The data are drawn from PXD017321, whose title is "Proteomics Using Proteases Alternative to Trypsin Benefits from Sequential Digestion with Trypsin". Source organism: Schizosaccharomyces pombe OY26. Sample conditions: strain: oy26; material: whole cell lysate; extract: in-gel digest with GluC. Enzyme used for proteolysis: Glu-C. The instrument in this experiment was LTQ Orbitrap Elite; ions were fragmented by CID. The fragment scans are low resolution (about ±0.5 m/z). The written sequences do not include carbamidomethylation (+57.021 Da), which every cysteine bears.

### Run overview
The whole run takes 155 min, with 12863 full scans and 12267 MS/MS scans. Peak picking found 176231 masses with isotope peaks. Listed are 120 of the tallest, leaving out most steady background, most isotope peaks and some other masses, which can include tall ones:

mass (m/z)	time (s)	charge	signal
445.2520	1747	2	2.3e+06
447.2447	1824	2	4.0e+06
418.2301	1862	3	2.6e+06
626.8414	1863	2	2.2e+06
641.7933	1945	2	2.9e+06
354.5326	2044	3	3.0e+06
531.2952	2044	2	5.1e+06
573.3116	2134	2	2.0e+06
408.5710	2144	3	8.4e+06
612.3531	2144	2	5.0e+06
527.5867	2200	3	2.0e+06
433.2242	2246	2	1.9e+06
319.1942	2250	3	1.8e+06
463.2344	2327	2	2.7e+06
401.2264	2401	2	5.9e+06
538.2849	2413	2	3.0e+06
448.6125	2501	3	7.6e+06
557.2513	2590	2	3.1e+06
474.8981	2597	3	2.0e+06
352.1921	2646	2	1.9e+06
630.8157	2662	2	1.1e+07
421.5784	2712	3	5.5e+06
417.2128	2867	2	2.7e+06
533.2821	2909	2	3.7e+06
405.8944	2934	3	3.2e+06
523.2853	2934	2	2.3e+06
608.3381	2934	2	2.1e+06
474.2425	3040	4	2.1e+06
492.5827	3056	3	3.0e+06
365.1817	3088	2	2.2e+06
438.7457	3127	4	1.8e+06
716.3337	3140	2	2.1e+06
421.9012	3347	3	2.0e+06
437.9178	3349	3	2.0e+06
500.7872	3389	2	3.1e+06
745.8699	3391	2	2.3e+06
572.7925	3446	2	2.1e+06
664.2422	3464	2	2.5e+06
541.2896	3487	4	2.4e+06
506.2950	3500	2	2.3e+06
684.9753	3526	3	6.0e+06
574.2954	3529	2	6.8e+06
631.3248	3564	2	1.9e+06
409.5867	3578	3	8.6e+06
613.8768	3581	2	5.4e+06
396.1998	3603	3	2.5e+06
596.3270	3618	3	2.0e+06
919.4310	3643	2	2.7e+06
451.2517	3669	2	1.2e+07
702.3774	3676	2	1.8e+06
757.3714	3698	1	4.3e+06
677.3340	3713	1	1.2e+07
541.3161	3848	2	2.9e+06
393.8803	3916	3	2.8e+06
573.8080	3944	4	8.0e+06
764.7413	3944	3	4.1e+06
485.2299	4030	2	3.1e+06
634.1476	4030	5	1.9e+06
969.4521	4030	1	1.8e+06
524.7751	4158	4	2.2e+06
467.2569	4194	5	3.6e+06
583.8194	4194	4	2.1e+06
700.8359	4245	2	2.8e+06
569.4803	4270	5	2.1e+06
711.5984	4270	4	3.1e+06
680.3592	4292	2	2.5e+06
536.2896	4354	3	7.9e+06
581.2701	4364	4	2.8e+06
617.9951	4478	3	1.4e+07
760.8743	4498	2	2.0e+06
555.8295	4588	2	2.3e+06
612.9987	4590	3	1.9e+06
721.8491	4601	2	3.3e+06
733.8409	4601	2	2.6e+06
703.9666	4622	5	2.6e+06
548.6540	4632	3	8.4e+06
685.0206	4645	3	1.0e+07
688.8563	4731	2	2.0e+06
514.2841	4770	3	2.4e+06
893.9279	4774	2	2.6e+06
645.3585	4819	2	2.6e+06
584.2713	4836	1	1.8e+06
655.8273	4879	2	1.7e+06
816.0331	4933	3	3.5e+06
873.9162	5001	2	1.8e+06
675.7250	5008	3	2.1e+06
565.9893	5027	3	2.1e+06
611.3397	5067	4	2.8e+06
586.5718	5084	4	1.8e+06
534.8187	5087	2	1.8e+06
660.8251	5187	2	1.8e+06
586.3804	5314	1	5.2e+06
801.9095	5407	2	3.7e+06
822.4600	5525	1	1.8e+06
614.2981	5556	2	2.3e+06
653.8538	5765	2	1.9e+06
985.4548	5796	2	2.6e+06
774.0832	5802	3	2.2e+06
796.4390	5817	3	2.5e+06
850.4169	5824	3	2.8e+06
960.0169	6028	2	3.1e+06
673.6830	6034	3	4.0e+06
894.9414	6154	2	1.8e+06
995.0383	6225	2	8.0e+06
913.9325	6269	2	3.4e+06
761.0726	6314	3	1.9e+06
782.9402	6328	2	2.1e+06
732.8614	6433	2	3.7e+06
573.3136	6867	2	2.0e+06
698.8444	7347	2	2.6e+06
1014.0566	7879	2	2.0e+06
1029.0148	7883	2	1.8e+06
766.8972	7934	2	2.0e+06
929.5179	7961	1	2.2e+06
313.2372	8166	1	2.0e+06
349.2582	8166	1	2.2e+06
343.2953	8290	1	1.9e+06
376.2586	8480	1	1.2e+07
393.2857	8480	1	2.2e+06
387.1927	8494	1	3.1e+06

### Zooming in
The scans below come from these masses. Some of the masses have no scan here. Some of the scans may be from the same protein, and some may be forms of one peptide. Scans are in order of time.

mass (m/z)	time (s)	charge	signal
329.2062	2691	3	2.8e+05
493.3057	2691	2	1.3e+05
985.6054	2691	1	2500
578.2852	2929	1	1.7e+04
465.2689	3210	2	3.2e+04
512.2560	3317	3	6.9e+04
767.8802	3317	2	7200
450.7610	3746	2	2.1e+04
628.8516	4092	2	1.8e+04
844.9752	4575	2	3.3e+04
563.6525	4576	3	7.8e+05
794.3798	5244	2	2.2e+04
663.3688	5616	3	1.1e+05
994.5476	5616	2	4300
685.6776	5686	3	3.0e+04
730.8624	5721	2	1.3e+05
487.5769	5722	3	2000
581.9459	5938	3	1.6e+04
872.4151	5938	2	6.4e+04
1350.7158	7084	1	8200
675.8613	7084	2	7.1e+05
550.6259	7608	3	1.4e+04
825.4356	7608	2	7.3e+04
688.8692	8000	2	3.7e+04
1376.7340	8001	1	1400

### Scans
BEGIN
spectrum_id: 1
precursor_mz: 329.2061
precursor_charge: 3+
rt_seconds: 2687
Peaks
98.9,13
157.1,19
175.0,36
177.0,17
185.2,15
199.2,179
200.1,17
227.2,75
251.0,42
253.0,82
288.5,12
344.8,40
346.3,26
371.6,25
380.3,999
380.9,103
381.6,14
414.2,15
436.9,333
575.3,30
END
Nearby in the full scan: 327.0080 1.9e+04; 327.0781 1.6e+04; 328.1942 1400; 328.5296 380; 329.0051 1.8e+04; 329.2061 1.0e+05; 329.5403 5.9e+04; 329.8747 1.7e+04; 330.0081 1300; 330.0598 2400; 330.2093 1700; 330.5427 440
Top candidate: LLAINDKKA (prob. 99%)
Protein: Peptidyl-prolyl cis-trans isomerase (fkh1, O42993)
What each peak is:
199.2 → a2
227.2 → b2
344.8 → y6++
346.3 → y3
380.3 → y7++
436.9 → y8++
575.3 → y5

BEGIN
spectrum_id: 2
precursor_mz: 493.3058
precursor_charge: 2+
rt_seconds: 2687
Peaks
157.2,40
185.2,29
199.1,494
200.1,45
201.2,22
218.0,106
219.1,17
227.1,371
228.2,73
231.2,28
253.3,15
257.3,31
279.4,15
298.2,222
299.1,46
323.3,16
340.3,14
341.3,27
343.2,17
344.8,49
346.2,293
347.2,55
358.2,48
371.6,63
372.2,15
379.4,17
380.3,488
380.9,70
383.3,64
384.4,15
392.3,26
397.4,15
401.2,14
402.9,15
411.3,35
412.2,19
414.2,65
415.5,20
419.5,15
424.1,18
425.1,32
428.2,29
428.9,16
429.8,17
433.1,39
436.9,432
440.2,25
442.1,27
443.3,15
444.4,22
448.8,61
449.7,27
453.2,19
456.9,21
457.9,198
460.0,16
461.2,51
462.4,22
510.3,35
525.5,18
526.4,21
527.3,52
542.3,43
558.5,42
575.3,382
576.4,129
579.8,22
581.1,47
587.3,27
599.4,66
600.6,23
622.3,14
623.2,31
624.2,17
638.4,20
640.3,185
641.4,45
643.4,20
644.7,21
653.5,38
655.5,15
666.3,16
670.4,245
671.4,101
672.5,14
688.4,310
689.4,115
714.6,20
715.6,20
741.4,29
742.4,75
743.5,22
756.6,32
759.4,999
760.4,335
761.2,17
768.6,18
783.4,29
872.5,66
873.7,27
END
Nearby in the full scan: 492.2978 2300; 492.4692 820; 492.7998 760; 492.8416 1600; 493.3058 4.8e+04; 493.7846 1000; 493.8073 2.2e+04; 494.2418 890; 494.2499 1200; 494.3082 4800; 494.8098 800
The same neutral mass as scan 1, at another charge and at about the same time. The peaks in common include that scan's b2, y3, y5, y7++ and y8++.
Top candidate: LLAINDKKA (prob. 99%)
Protein: Peptidyl-prolyl cis-trans isomerase (fkh1, O42993)
What each peak is:
199.1 → a2
218.0 → y2
227.1 → b2
298.2 → b3
346.2 → y3
380.3 → y7++
383.3 → a4
411.3 → b4
436.9 → y8++
461.2 → y4
575.3 → y5
576.4 → y5 iso1
640.3 → b6
641.4 → b6 iso1
670.4 → y6-H2O
688.4 → y6
689.4 → y6 iso1
741.4 → y7-H2O
742.4 → y7-NH3
743.5 → y7-NH3 iso1
759.4 → y7
760.4 → y7 iso1
872.5 → y8
873.7 → y8 iso1

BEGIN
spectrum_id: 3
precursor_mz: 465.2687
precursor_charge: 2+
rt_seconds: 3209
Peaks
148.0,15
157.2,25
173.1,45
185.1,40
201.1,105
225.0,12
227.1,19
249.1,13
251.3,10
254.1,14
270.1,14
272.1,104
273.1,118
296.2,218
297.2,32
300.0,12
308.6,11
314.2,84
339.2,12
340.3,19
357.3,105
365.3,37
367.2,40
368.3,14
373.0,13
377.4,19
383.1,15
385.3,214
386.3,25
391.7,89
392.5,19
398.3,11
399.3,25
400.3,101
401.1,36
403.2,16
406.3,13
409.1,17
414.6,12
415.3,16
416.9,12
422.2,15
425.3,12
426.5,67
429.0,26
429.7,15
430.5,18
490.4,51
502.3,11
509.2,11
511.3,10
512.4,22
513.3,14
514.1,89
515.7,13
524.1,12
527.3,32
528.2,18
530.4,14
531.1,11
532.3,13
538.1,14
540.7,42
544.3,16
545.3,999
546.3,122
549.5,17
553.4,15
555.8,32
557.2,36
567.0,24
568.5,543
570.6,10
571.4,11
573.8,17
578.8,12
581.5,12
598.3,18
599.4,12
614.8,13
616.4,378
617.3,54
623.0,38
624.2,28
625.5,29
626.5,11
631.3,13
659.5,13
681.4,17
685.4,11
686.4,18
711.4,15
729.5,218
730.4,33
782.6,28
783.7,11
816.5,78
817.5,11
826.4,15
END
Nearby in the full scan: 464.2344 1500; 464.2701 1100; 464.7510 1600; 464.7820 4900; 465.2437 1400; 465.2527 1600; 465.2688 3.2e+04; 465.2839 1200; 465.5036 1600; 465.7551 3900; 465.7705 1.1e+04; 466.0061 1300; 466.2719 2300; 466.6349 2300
Top candidate: ISIAPAKTE (prob. 99%)
Protein: Nucleolar protein 16 (nop16, Q9Y7Z1)
What each peak is:
173.1 → a2
201.1 → b2
273.1 → y5++
296.2 → b3-H2O
314.2 → b3
357.3 → a4
365.3 → y7++
367.2 → b4-H2O
368.3 → b4-H2O iso1
385.3 → b4
386.3 → b4 iso1
527.3 → y5-H2O
545.3 → y5
546.3 → y5 iso1
616.4 → y6
617.3 → y6 iso1
729.5 → y7
730.4 → y7 iso1
782.6 → b8
783.7 → b8 iso1
816.5 → y8
817.5 → y8 iso1

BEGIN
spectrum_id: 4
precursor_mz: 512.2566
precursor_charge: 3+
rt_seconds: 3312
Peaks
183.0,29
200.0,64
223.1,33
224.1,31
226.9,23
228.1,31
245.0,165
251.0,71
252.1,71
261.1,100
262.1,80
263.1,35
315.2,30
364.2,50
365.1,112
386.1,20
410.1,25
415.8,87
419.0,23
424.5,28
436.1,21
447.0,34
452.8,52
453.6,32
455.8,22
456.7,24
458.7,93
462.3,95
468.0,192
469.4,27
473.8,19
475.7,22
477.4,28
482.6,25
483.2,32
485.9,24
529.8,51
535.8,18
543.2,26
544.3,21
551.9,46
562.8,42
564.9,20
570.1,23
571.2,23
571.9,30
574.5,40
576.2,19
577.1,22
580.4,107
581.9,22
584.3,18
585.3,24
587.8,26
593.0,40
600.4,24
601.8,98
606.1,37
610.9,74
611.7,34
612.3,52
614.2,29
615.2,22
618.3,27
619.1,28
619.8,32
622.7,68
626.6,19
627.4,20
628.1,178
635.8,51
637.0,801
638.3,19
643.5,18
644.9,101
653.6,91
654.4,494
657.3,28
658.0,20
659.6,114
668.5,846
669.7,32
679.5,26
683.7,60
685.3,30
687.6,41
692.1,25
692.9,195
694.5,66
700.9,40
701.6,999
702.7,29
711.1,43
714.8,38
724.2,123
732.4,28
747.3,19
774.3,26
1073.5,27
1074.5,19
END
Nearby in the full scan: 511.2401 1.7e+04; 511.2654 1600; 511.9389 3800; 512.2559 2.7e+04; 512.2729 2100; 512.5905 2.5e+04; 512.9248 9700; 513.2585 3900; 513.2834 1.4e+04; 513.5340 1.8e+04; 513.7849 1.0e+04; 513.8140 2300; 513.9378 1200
Top candidate: AQDALRSKGMTIED (prob. 99%)
Protein: Dolichol-phosphate mannosyltransferase subunit 3 (dpm3, O94633)
What each peak is:
200.0 → b2
245.0 → y2-H2O
315.2 → b3
386.1 → b4
468.0 → b13+++
477.4 → y4
580.4 → b11++
601.8 → y11-H2O++
628.1 → b12-H2O++
637.0 → b12++
659.6 → y12-H2O++
668.5 → y12++
701.6 → b13++

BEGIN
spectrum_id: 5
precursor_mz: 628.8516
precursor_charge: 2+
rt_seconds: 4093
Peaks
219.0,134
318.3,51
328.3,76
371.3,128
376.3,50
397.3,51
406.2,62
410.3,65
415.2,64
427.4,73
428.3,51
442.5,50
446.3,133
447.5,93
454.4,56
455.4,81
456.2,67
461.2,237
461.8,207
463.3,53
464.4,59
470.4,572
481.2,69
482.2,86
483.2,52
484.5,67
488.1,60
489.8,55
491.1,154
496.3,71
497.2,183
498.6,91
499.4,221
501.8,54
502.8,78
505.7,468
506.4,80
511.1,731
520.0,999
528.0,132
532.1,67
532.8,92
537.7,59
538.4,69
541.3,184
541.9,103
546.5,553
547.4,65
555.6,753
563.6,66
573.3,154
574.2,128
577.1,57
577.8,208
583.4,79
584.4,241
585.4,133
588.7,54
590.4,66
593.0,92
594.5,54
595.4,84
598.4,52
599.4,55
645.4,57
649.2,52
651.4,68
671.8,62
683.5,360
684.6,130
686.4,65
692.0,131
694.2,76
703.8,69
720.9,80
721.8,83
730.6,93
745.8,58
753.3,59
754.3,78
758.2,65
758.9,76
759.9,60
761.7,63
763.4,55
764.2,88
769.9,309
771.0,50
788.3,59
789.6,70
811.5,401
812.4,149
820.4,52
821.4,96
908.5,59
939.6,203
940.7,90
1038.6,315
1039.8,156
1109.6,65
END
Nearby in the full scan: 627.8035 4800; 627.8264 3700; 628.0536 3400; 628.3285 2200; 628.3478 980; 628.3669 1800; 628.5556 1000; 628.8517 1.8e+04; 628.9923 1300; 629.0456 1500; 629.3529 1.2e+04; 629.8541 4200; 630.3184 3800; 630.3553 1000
Top candidate: TLRQLAQQVAE (prob. 99%)
Protein: Uncharacterized protein C17C9.11c (SPAC17C9.11c, Q10483)
What each peak is:
318.3 → y3
371.3 → b3
446.3 → y4
470.4 → b8++
482.2 → b4-NH3
499.4 → b4
520.0 → b9++
555.6 → b10++
594.5 → b5-H2O
595.4 → b5-NH3
645.4 → y6
683.5 → b6
684.6 → b6 iso1
811.5 → b7
812.4 → b7 iso1
939.6 → b8
940.7 → b8 iso1
1038.6 → b9
1039.8 → b9 iso1
1109.6 → b10

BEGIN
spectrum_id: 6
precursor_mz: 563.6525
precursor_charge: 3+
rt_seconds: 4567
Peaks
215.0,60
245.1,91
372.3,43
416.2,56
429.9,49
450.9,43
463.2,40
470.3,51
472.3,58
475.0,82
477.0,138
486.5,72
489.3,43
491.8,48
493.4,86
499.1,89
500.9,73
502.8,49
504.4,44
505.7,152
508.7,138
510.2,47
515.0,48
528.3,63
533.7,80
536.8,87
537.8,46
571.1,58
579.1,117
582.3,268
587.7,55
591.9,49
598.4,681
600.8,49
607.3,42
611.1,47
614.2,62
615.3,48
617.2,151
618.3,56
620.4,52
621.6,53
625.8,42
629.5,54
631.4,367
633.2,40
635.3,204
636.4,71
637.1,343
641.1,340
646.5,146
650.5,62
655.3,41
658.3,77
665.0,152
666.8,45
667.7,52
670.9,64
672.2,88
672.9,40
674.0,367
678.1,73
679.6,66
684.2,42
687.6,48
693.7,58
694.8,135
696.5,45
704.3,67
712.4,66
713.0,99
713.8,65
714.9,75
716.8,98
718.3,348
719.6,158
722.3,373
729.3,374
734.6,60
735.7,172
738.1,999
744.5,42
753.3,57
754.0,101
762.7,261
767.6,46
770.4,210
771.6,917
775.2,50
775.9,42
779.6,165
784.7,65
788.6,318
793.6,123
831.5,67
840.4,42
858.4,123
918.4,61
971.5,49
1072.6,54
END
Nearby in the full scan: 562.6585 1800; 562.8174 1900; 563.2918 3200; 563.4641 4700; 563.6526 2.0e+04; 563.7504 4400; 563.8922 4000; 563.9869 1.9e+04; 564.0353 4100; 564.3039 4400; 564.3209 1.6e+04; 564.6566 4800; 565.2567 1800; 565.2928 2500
Top candidate: ITSDKLLSLTKAGNVE (prob. 65%) / ITSDKLLSLTKAANVD (prob. 35%)
Protein: Large ribosomal subunit protein P1C (rpp103, Q9UU78), if the peptide is right
What each peak is for the leading candidate:
215.0 → b2
489.3 → y5
536.8 → b10++
617.2 → y6
618.3 → y6 iso1
637.1 → y12++
658.3 → b6
665.0 → b13++
694.8 → y13++
713.0 → b14-H2O++
718.3 → y7
722.3 → b14++
738.1 → y14++
771.6 → b15++ or b7
788.6 → y15++
831.5 → y8
858.4 → b8
918.4 → y9
971.5 → b9
1072.6 → b10

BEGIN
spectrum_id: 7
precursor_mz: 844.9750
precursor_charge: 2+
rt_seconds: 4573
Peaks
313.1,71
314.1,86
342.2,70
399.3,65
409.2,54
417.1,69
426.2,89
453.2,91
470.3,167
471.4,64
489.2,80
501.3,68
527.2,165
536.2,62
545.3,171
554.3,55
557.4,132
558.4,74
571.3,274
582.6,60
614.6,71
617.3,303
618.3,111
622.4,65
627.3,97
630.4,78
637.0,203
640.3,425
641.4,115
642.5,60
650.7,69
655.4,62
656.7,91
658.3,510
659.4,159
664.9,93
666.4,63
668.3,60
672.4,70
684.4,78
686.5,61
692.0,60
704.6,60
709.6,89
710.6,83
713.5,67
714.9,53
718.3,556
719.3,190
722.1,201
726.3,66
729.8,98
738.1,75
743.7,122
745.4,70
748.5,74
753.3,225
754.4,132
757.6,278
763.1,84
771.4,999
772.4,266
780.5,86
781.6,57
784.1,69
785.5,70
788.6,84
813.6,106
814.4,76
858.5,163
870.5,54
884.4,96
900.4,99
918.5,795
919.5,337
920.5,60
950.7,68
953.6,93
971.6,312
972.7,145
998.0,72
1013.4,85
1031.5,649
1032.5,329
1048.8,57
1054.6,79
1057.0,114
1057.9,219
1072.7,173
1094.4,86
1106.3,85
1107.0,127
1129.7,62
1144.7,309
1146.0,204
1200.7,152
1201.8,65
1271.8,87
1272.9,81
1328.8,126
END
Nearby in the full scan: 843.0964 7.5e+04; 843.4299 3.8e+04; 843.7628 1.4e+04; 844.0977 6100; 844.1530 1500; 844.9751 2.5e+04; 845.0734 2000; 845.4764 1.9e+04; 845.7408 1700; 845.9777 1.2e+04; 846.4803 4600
Top candidate: ITSDKLLSLTKAGNVE (prob. 98%)
Protein: Large ribosomal subunit protein P1C (rpp103, Q9UU78)
What each peak is:
399.3 → b4-H2O
417.1 → b4
489.2 → y5
527.2 → b5-H2O
545.3 → b5
617.3 → y6
618.3 → y6 iso1
630.4 → a6
637.0 → y12++
640.3 → b6-H2O
658.3 → b6
659.4 → b6 iso1
664.9 → b13++
718.3 → y7
719.3 → y7 iso1
738.1 → y14++
771.4 → b7 or b15++
788.6 → y15++
858.5 → b8
918.5 → y9
919.5 → y9 iso1
953.6 → b9-H2O
971.6 → b9
972.7 → b9 iso1
1031.5 → y10
1032.5 → y10 iso1
1054.6 → b10-H2O
1072.7 → b10
1144.7 → y11
1200.7 → b11
1201.8 → b11 iso1
1271.8 → b12
1272.9 → b12 iso1
1328.8 → b13

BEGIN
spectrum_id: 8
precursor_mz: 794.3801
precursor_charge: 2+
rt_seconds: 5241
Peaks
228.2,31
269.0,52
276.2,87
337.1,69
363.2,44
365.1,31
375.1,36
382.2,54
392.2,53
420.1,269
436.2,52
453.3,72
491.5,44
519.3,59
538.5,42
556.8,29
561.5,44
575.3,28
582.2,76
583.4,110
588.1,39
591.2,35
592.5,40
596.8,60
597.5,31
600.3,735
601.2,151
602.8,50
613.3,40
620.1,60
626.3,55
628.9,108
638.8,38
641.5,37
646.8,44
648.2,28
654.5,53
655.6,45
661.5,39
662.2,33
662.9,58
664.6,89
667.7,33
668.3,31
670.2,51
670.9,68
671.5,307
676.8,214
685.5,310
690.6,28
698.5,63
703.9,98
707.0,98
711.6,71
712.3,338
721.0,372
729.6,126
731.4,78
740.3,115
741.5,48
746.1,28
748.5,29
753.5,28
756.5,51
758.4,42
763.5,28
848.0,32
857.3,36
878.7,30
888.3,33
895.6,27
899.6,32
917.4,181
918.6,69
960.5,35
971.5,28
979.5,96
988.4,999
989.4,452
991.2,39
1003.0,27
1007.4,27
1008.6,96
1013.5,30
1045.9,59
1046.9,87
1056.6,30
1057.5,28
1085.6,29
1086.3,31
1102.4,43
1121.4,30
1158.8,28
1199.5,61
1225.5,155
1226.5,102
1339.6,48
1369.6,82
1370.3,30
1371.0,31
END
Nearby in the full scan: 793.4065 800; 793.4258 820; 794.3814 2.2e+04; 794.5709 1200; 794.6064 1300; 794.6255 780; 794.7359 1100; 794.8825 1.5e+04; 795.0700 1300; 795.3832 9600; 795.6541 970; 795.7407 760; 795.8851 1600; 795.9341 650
Top candidate: TFNPDRWAPNGLAE (prob. 99%)
Protein: C-22 sterol desaturase ERG5 (erg5, O13820)
What each peak is:
363.2 → b3
575.3 → b5
582.2 → y6-H2O
600.3 → y6
601.2 → y6 iso1
628.9 → b11++
671.5 → y7
685.5 → b12++
721.0 → b13++
731.4 → b6
857.3 → y8
917.4 → b7
971.5 → b8-NH3
988.4 → b8
989.4 → b8 iso1
1013.5 → y9
1085.6 → b9
1199.5 → b10
1225.5 → y11
1226.5 → y11 iso1
1339.6 → y12
1369.6 → b12

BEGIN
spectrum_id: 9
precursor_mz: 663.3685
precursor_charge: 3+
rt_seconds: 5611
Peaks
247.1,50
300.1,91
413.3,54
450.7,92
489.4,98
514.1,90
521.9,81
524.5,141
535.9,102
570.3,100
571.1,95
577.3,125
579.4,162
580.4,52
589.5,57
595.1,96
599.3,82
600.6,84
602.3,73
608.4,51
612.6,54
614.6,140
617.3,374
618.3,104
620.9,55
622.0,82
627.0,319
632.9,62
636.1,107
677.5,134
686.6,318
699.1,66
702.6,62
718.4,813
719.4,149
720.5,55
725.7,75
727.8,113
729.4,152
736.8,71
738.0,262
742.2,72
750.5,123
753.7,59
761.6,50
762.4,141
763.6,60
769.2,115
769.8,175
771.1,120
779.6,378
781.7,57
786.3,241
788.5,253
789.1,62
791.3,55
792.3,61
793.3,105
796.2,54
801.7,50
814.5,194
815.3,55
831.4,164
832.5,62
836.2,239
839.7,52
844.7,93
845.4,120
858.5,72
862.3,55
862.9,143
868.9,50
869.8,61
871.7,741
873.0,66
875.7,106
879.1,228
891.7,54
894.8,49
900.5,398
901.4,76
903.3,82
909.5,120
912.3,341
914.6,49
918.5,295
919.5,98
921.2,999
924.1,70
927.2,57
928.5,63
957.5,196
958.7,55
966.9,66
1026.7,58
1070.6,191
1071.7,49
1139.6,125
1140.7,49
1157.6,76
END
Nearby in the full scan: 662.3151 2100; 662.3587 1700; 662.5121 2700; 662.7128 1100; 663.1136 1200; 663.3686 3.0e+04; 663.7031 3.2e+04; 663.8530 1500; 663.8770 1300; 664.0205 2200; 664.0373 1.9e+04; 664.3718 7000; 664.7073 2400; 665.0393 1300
Against scan 7, this peptide measures about 299.15 Da heavier. Shared peaks include that scan's y6, y7, y9, y14++ and y15++. Moved by the same mass: that scan's b6 to 957.5 (b9 here), b8 to 1157.6 (b11 here).
Top candidate: GIEITSDKLLSLTKAGNVE (prob. 99%)
Protein: Large ribosomal subunit protein P1C (rpp103, Q9UU78)
What each peak is:
247.1 → y2
300.1 → b3
413.3 → b4
535.9 → b10++
570.3 → b11-H2O++
579.4 → b11++
599.3 → y6-H2O
617.3 → y6
618.3 → y6 iso1
627.0 → b12-H2O++
636.1 → b12++
677.5 → b13-H2O++
686.6 → b13++
718.4 → y7
719.4 → y7 iso1
738.0 → y14++
750.5 → b14++
779.6 → y15-H2O++
788.5 → y15++
814.5 → b16++ or y8-NH3
831.4 → y8
832.5 → y8 iso1
845.4 → y16++
871.7 → b17++
909.5 → y17++
918.5 → y9
919.5 → y9 iso1
921.2 → b18++
957.5 → b9
1070.6 → b10
1071.7 → b10 iso1
1139.6 → b11-H2O
1140.7 → b11-H2O iso1
1157.6 → b11

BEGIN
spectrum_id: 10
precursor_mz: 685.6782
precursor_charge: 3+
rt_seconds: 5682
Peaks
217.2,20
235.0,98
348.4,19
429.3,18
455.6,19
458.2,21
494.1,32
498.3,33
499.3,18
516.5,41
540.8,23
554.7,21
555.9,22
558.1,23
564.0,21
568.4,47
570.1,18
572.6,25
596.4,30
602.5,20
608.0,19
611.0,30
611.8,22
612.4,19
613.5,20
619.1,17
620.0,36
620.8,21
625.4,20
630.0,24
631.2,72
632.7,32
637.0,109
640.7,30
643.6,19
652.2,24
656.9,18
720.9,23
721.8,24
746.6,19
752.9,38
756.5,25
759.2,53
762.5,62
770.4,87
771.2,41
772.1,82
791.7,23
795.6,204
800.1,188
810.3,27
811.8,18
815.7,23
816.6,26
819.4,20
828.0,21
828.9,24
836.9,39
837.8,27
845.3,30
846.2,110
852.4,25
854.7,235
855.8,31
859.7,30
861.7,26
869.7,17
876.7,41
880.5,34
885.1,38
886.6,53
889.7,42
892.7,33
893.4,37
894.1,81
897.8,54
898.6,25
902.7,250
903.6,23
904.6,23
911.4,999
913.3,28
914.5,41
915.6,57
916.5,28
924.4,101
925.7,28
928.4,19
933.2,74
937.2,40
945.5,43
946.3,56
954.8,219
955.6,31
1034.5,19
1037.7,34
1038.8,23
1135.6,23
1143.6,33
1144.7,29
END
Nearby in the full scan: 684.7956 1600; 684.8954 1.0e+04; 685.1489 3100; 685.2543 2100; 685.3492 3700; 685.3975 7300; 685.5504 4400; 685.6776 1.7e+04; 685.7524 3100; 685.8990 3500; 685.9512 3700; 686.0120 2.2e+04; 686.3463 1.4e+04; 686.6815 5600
Top candidate: unknown

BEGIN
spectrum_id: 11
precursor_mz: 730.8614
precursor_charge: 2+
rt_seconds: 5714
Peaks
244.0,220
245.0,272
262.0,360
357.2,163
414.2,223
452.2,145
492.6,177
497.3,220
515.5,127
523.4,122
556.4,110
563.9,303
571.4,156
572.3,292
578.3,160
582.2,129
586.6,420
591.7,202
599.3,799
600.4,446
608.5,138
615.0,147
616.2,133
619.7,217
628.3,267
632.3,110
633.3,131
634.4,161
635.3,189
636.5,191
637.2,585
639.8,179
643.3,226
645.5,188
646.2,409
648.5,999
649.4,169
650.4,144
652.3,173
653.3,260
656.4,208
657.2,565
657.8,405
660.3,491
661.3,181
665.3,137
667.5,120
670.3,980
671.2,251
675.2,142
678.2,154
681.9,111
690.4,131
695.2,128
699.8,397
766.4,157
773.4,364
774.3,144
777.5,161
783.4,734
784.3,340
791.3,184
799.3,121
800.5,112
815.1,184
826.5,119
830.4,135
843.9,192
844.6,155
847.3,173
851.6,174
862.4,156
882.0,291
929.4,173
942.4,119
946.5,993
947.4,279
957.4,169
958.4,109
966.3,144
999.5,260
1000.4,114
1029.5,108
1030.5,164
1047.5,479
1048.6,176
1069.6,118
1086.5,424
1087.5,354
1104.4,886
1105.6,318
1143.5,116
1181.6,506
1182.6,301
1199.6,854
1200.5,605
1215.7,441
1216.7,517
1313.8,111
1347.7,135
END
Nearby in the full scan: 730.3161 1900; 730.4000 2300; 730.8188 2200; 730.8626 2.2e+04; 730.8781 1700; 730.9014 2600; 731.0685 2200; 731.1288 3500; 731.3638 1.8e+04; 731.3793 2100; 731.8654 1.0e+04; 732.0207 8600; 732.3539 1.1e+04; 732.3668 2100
Top candidate: LGWGTYIAHSLNE (prob. 99%)
Protein: Uncharacterized protein PB24D3.07c (SPAPB24D3.07c, Q9C0Y7)
What each peak is:
262.0 → y2
357.2 → b3
414.2 → b4
497.3 → b5-H2O
582.2 → y5-NH3
599.3 → y5
652.3 → y6-H2O
653.3 → y6-NH3
660.3 → b6-H2O
661.3 → b6-H2O iso1
670.3 → y6
671.2 → y6 iso1
678.2 → b6
766.4 → y7-NH3
773.4 → b7-H2O
774.3 → b7-H2O iso1
783.4 → y7
784.3 → y7 iso1
862.4 → b8
929.4 → y8-NH3
946.5 → y8
947.4 → y8 iso1
999.5 → b9
1000.4 → b9 iso1
1029.5 → y9-H2O
1047.5 → y9
1048.6 → y9 iso1
1086.5 → b10
1087.5 → b10 iso1
1104.4 → y10
1181.6 → b11-H2O
1182.6 → b11-H2O iso1
1199.6 → b11
1200.5 → b11 iso1
1313.8 → b12
1347.7 → y12

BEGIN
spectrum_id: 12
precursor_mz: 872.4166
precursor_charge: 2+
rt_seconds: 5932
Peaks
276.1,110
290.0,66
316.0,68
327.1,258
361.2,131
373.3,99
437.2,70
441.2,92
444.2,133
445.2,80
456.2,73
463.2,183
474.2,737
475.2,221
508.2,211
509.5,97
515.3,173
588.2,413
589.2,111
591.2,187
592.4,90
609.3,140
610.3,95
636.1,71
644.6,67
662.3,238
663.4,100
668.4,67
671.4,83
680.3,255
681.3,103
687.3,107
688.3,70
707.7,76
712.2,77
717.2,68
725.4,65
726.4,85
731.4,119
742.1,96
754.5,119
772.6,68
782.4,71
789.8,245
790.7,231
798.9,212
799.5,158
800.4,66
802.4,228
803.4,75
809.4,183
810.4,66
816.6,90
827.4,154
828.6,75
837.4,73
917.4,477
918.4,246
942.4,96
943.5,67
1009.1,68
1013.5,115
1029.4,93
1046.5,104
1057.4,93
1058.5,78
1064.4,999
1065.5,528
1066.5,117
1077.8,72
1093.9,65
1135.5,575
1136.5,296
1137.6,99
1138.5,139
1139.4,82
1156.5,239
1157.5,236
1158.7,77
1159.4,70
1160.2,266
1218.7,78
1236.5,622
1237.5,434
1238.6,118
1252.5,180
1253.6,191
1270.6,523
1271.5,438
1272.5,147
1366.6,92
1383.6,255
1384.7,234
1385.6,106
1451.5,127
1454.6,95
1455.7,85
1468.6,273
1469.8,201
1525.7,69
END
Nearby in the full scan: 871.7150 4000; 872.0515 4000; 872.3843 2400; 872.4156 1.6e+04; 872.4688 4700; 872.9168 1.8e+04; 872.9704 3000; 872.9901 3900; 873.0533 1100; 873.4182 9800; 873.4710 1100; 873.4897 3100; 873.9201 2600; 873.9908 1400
Top candidate: FAAAFTAFDDVNPTKE (prob. 99%)
Protein: Uncharacterized protein PB24D3.07c (SPAPB24D3.07c, Q9C0Y7)
What each peak is:
276.1 → y2
290.0 → b3
361.2 → b4
456.2 → y4-H2O
474.2 → y4
475.2 → y4 iso1
508.2 → b5
588.2 → y5
589.2 → y5 iso1
591.2 → b6-H2O
592.4 → b6-H2O iso1
609.3 → b6
662.3 → b7-H2O
663.4 → b7-H2O iso1
680.3 → b7
681.3 → b7 iso1
687.3 → y6
798.9 → y15++ or b15++
802.4 → y7
803.4 → y7 iso1
809.4 → b8-H2O
810.4 → b8-H2O iso1
827.4 → b8
828.6 → b8 iso1
917.4 → y8
918.4 → y8 iso1
942.4 → b9
943.5 → b9 iso1
1029.4 → a10
1057.4 → b10
1058.5 → b10 iso1
1064.4 → y9
1065.5 → y9 iso1
1135.5 → y10
1136.5 → y10 iso1
1138.5 → b11-H2O
1139.4 → b11-H2O iso1
1156.5 → b11
1218.7 → y11-H2O
1236.5 → y11
1237.5 → y11 iso1
1252.5 → b12-H2O
1253.6 → b12-NH3
1270.6 → b12
1271.5 → b12 iso1
1366.6 → y12-NH3
1383.6 → y12
1384.7 → y12 iso1
1451.5 → b14-NH3
1454.6 → y13
1455.7 → y13 iso1
1468.6 → b14
1469.8 → b14 iso1
1525.7 → y14

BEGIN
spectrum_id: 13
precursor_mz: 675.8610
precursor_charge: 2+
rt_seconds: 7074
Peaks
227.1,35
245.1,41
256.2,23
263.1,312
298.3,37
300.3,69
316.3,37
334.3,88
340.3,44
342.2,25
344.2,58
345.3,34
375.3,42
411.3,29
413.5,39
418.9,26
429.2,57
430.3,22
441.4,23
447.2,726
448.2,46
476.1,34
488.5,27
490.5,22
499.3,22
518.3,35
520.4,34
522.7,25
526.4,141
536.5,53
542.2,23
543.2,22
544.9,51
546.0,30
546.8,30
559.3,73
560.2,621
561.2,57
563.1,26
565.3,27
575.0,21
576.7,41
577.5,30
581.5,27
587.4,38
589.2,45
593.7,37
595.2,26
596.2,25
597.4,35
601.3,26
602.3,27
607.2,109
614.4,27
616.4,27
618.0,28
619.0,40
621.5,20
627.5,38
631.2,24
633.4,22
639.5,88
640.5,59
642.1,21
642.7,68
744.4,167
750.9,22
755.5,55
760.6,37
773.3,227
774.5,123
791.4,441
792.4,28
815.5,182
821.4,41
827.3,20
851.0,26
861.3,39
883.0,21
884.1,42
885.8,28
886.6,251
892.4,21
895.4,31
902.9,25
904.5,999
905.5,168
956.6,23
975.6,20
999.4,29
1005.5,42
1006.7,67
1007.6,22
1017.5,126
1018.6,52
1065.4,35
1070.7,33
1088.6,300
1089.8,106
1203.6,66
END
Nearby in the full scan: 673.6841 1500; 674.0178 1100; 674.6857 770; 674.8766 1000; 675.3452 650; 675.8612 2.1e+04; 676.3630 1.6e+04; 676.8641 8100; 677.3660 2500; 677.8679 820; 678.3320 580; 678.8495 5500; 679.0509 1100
Top candidate: LATSYAALILADE (prob. 99%)
Protein: Large ribosomal subunit protein P1C (rpp103, Q9UU78)
What each peak is:
263.1 → y2
447.2 → y4
448.2 → y4 iso1
518.3 → b5-H2O
542.2 → y5-H2O
560.2 → y5
561.2 → y5 iso1
589.2 → b6-H2O
607.2 → b6
744.4 → y7
773.3 → b8-H2O
774.5 → b8-H2O iso1
791.4 → b8
792.4 → b8 iso1
815.5 → y8
886.6 → b9-H2O
904.5 → b9
905.5 → b9 iso1
1017.5 → b10
1018.6 → b10 iso1
1065.4 → y10
1088.6 → b11
1089.8 → b11 iso1
1203.6 → b12

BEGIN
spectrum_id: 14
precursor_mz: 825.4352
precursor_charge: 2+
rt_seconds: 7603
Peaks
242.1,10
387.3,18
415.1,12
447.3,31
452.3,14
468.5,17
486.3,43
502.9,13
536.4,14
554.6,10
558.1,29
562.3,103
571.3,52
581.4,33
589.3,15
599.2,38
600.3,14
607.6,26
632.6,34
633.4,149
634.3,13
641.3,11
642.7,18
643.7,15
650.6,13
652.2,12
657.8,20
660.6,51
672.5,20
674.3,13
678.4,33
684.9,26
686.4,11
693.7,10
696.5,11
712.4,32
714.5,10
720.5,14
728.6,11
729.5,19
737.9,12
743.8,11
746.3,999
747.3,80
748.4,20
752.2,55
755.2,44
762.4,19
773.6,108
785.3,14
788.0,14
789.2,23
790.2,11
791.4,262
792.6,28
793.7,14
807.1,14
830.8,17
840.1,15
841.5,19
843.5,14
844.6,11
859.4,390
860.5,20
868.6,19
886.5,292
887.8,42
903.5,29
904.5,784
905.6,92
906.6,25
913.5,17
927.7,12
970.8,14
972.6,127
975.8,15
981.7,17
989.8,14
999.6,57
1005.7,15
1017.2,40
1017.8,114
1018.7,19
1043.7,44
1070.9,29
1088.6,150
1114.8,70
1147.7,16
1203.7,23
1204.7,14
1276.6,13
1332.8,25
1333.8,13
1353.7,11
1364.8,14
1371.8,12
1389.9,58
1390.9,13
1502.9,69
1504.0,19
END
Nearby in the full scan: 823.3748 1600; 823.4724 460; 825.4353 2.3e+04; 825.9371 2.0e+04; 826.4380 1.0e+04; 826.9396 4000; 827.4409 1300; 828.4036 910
Compared with scan 13, the neutral mass is about 299.15 Da heavier. Recurring here: that scan's b6, b8, b9, b10, b11 and b12. Moved by the same mass: scan 13's y2 to 562.3 (y5 here), y4 to 746.3 (y7 here), y5 to 859.4 (y8 here), y7 to 1043.7 (y10 here), y8 to 1114.8 (y11 here).
Top candidate: LATSYAALILADEGIE (prob. 99%)
Protein: Large ribosomal subunit protein P1C (rpp103, Q9UU78)
What each peak is:
447.3 → y4
562.3 → y5
607.6 → b6
633.4 → y6
634.3 → y6 iso1
678.4 → b7
746.3 → y7
747.3 → y7 iso1
773.6 → b8-H2O
791.4 → b8
859.4 → y8
860.5 → y8 iso1
886.5 → b9-H2O
904.5 → b9
905.6 → b9 iso1
972.6 → y9
999.6 → b10-H2O
1017.8 → b10
1018.7 → b10 iso1
1043.7 → y10
1070.9 → b11-H2O
1088.6 → b11
1114.8 → y11
1203.7 → b12
1204.7 → b12 iso1
1332.8 → b13
1333.8 → b13 iso1
1389.9 → b14
1390.9 → b14 iso1
1502.9 → b15
1504.0 → b15 iso1

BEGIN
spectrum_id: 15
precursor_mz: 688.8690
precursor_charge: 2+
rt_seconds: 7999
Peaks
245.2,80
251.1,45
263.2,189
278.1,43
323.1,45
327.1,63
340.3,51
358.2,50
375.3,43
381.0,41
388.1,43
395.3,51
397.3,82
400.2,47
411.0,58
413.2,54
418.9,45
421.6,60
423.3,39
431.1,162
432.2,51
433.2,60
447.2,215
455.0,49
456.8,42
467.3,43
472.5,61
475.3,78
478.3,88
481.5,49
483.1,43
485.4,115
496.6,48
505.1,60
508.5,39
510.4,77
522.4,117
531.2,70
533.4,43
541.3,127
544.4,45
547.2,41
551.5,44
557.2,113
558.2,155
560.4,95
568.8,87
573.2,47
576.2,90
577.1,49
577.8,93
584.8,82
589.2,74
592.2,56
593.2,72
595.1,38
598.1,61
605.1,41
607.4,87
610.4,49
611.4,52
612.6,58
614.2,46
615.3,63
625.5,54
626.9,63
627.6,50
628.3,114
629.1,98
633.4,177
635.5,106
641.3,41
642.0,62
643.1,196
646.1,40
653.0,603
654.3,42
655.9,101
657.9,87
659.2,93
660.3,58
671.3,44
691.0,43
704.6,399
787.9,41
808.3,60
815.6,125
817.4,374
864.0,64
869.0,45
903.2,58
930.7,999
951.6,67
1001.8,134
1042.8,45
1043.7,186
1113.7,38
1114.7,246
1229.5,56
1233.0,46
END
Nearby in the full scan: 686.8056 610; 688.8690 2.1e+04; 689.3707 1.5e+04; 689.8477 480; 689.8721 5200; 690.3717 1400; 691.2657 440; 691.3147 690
Against scan 13, this peptide measures about 26.02 Da heavier. The peaks in common include scan 13's y2, y4, y5 and y8. Moved by the same mass: that scan's b6 to 633.4, b8 to 817.4, b9 to 930.7, b10 to 1043.7, b11 to 1114.7.
Top candidate: [Delta:H(2)C(2)]-LATSYAALILADE (prob. 90%)
Protein: Large ribosomal subunit protein P1C (rpp103, Q9UU78)
What each peak is:
245.2 → y2-H2O
263.2 → y2
447.2 → y4
544.4 → b5-H2O
560.4 → y5
633.4 → b6
704.6 → b7
815.6 → y8
817.4 → b8
930.7 → b9
1043.7 → b10
1114.7 → b11

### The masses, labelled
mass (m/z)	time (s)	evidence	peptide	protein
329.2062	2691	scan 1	LLAINDKKA	fkh1
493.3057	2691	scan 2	LLAINDKKA	fkh1
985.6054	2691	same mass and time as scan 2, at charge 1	LLAINDKKA	fkh1
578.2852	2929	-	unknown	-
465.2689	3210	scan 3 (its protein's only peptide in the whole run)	ISIAPAKTE	nop16 (rests on one peptide)
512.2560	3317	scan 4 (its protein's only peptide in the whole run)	AQDALRSKGMTIED	dpm3 (rests on one peptide)
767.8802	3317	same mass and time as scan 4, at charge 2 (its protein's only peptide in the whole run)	AQDALRSKGMTIED	dpm3 (rests on one peptide)
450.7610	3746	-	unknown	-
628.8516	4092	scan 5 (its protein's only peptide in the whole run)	TLRQLAQQVAE	SPAC17C9.11c (rests on one peptide)
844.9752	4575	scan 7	ITSDKLLSLTKAGNVE	rpp103
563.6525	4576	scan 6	ITSDKLLSLTKAGNVE (uncertain)	rpp103, if the peptide is right
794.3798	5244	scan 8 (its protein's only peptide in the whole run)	TFNPDRWAPNGLAE	erg5 (rests on one peptide)
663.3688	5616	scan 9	GIEITSDKLLSLTKAGNVE	rpp103
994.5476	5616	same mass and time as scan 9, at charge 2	GIEITSDKLLSLTKAGNVE	rpp103
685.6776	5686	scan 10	unknown	-
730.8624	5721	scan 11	LGWGTYIAHSLNE	SPAPB24D3.07c
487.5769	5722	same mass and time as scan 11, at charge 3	LGWGTYIAHSLNE	SPAPB24D3.07c
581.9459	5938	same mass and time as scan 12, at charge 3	FAAAFTAFDDVNPTKE	SPAPB24D3.07c
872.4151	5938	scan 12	FAAAFTAFDDVNPTKE	SPAPB24D3.07c
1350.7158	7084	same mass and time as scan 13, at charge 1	LATSYAALILADE	rpp103
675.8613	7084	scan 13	LATSYAALILADE	rpp103
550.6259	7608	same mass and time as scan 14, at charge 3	LATSYAALILADEGIE	rpp103
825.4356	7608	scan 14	LATSYAALILADEGIE	rpp103
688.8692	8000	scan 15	[Delta:H(2)C(2)]-LATSYAALILADE	rpp103
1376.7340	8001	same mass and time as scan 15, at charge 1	[Delta:H(2)C(2)]-LATSYAALILADE	rpp103

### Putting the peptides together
- Scans 7, 9, 13, 14 and 15: 4 peptides of Large ribosomal subunit protein P1C (rpp103, Q9UU78). These scans cover residues 6-37 of its 109 residues. Scan 6 may belong here too.
- Scans 11 and 12: 2 peptides of Uncharacterized protein PB24D3.07c (SPAPB24D3.07c, Q9C0Y7). These scans cover residues 129-144 and 182-194 of its 300 residues.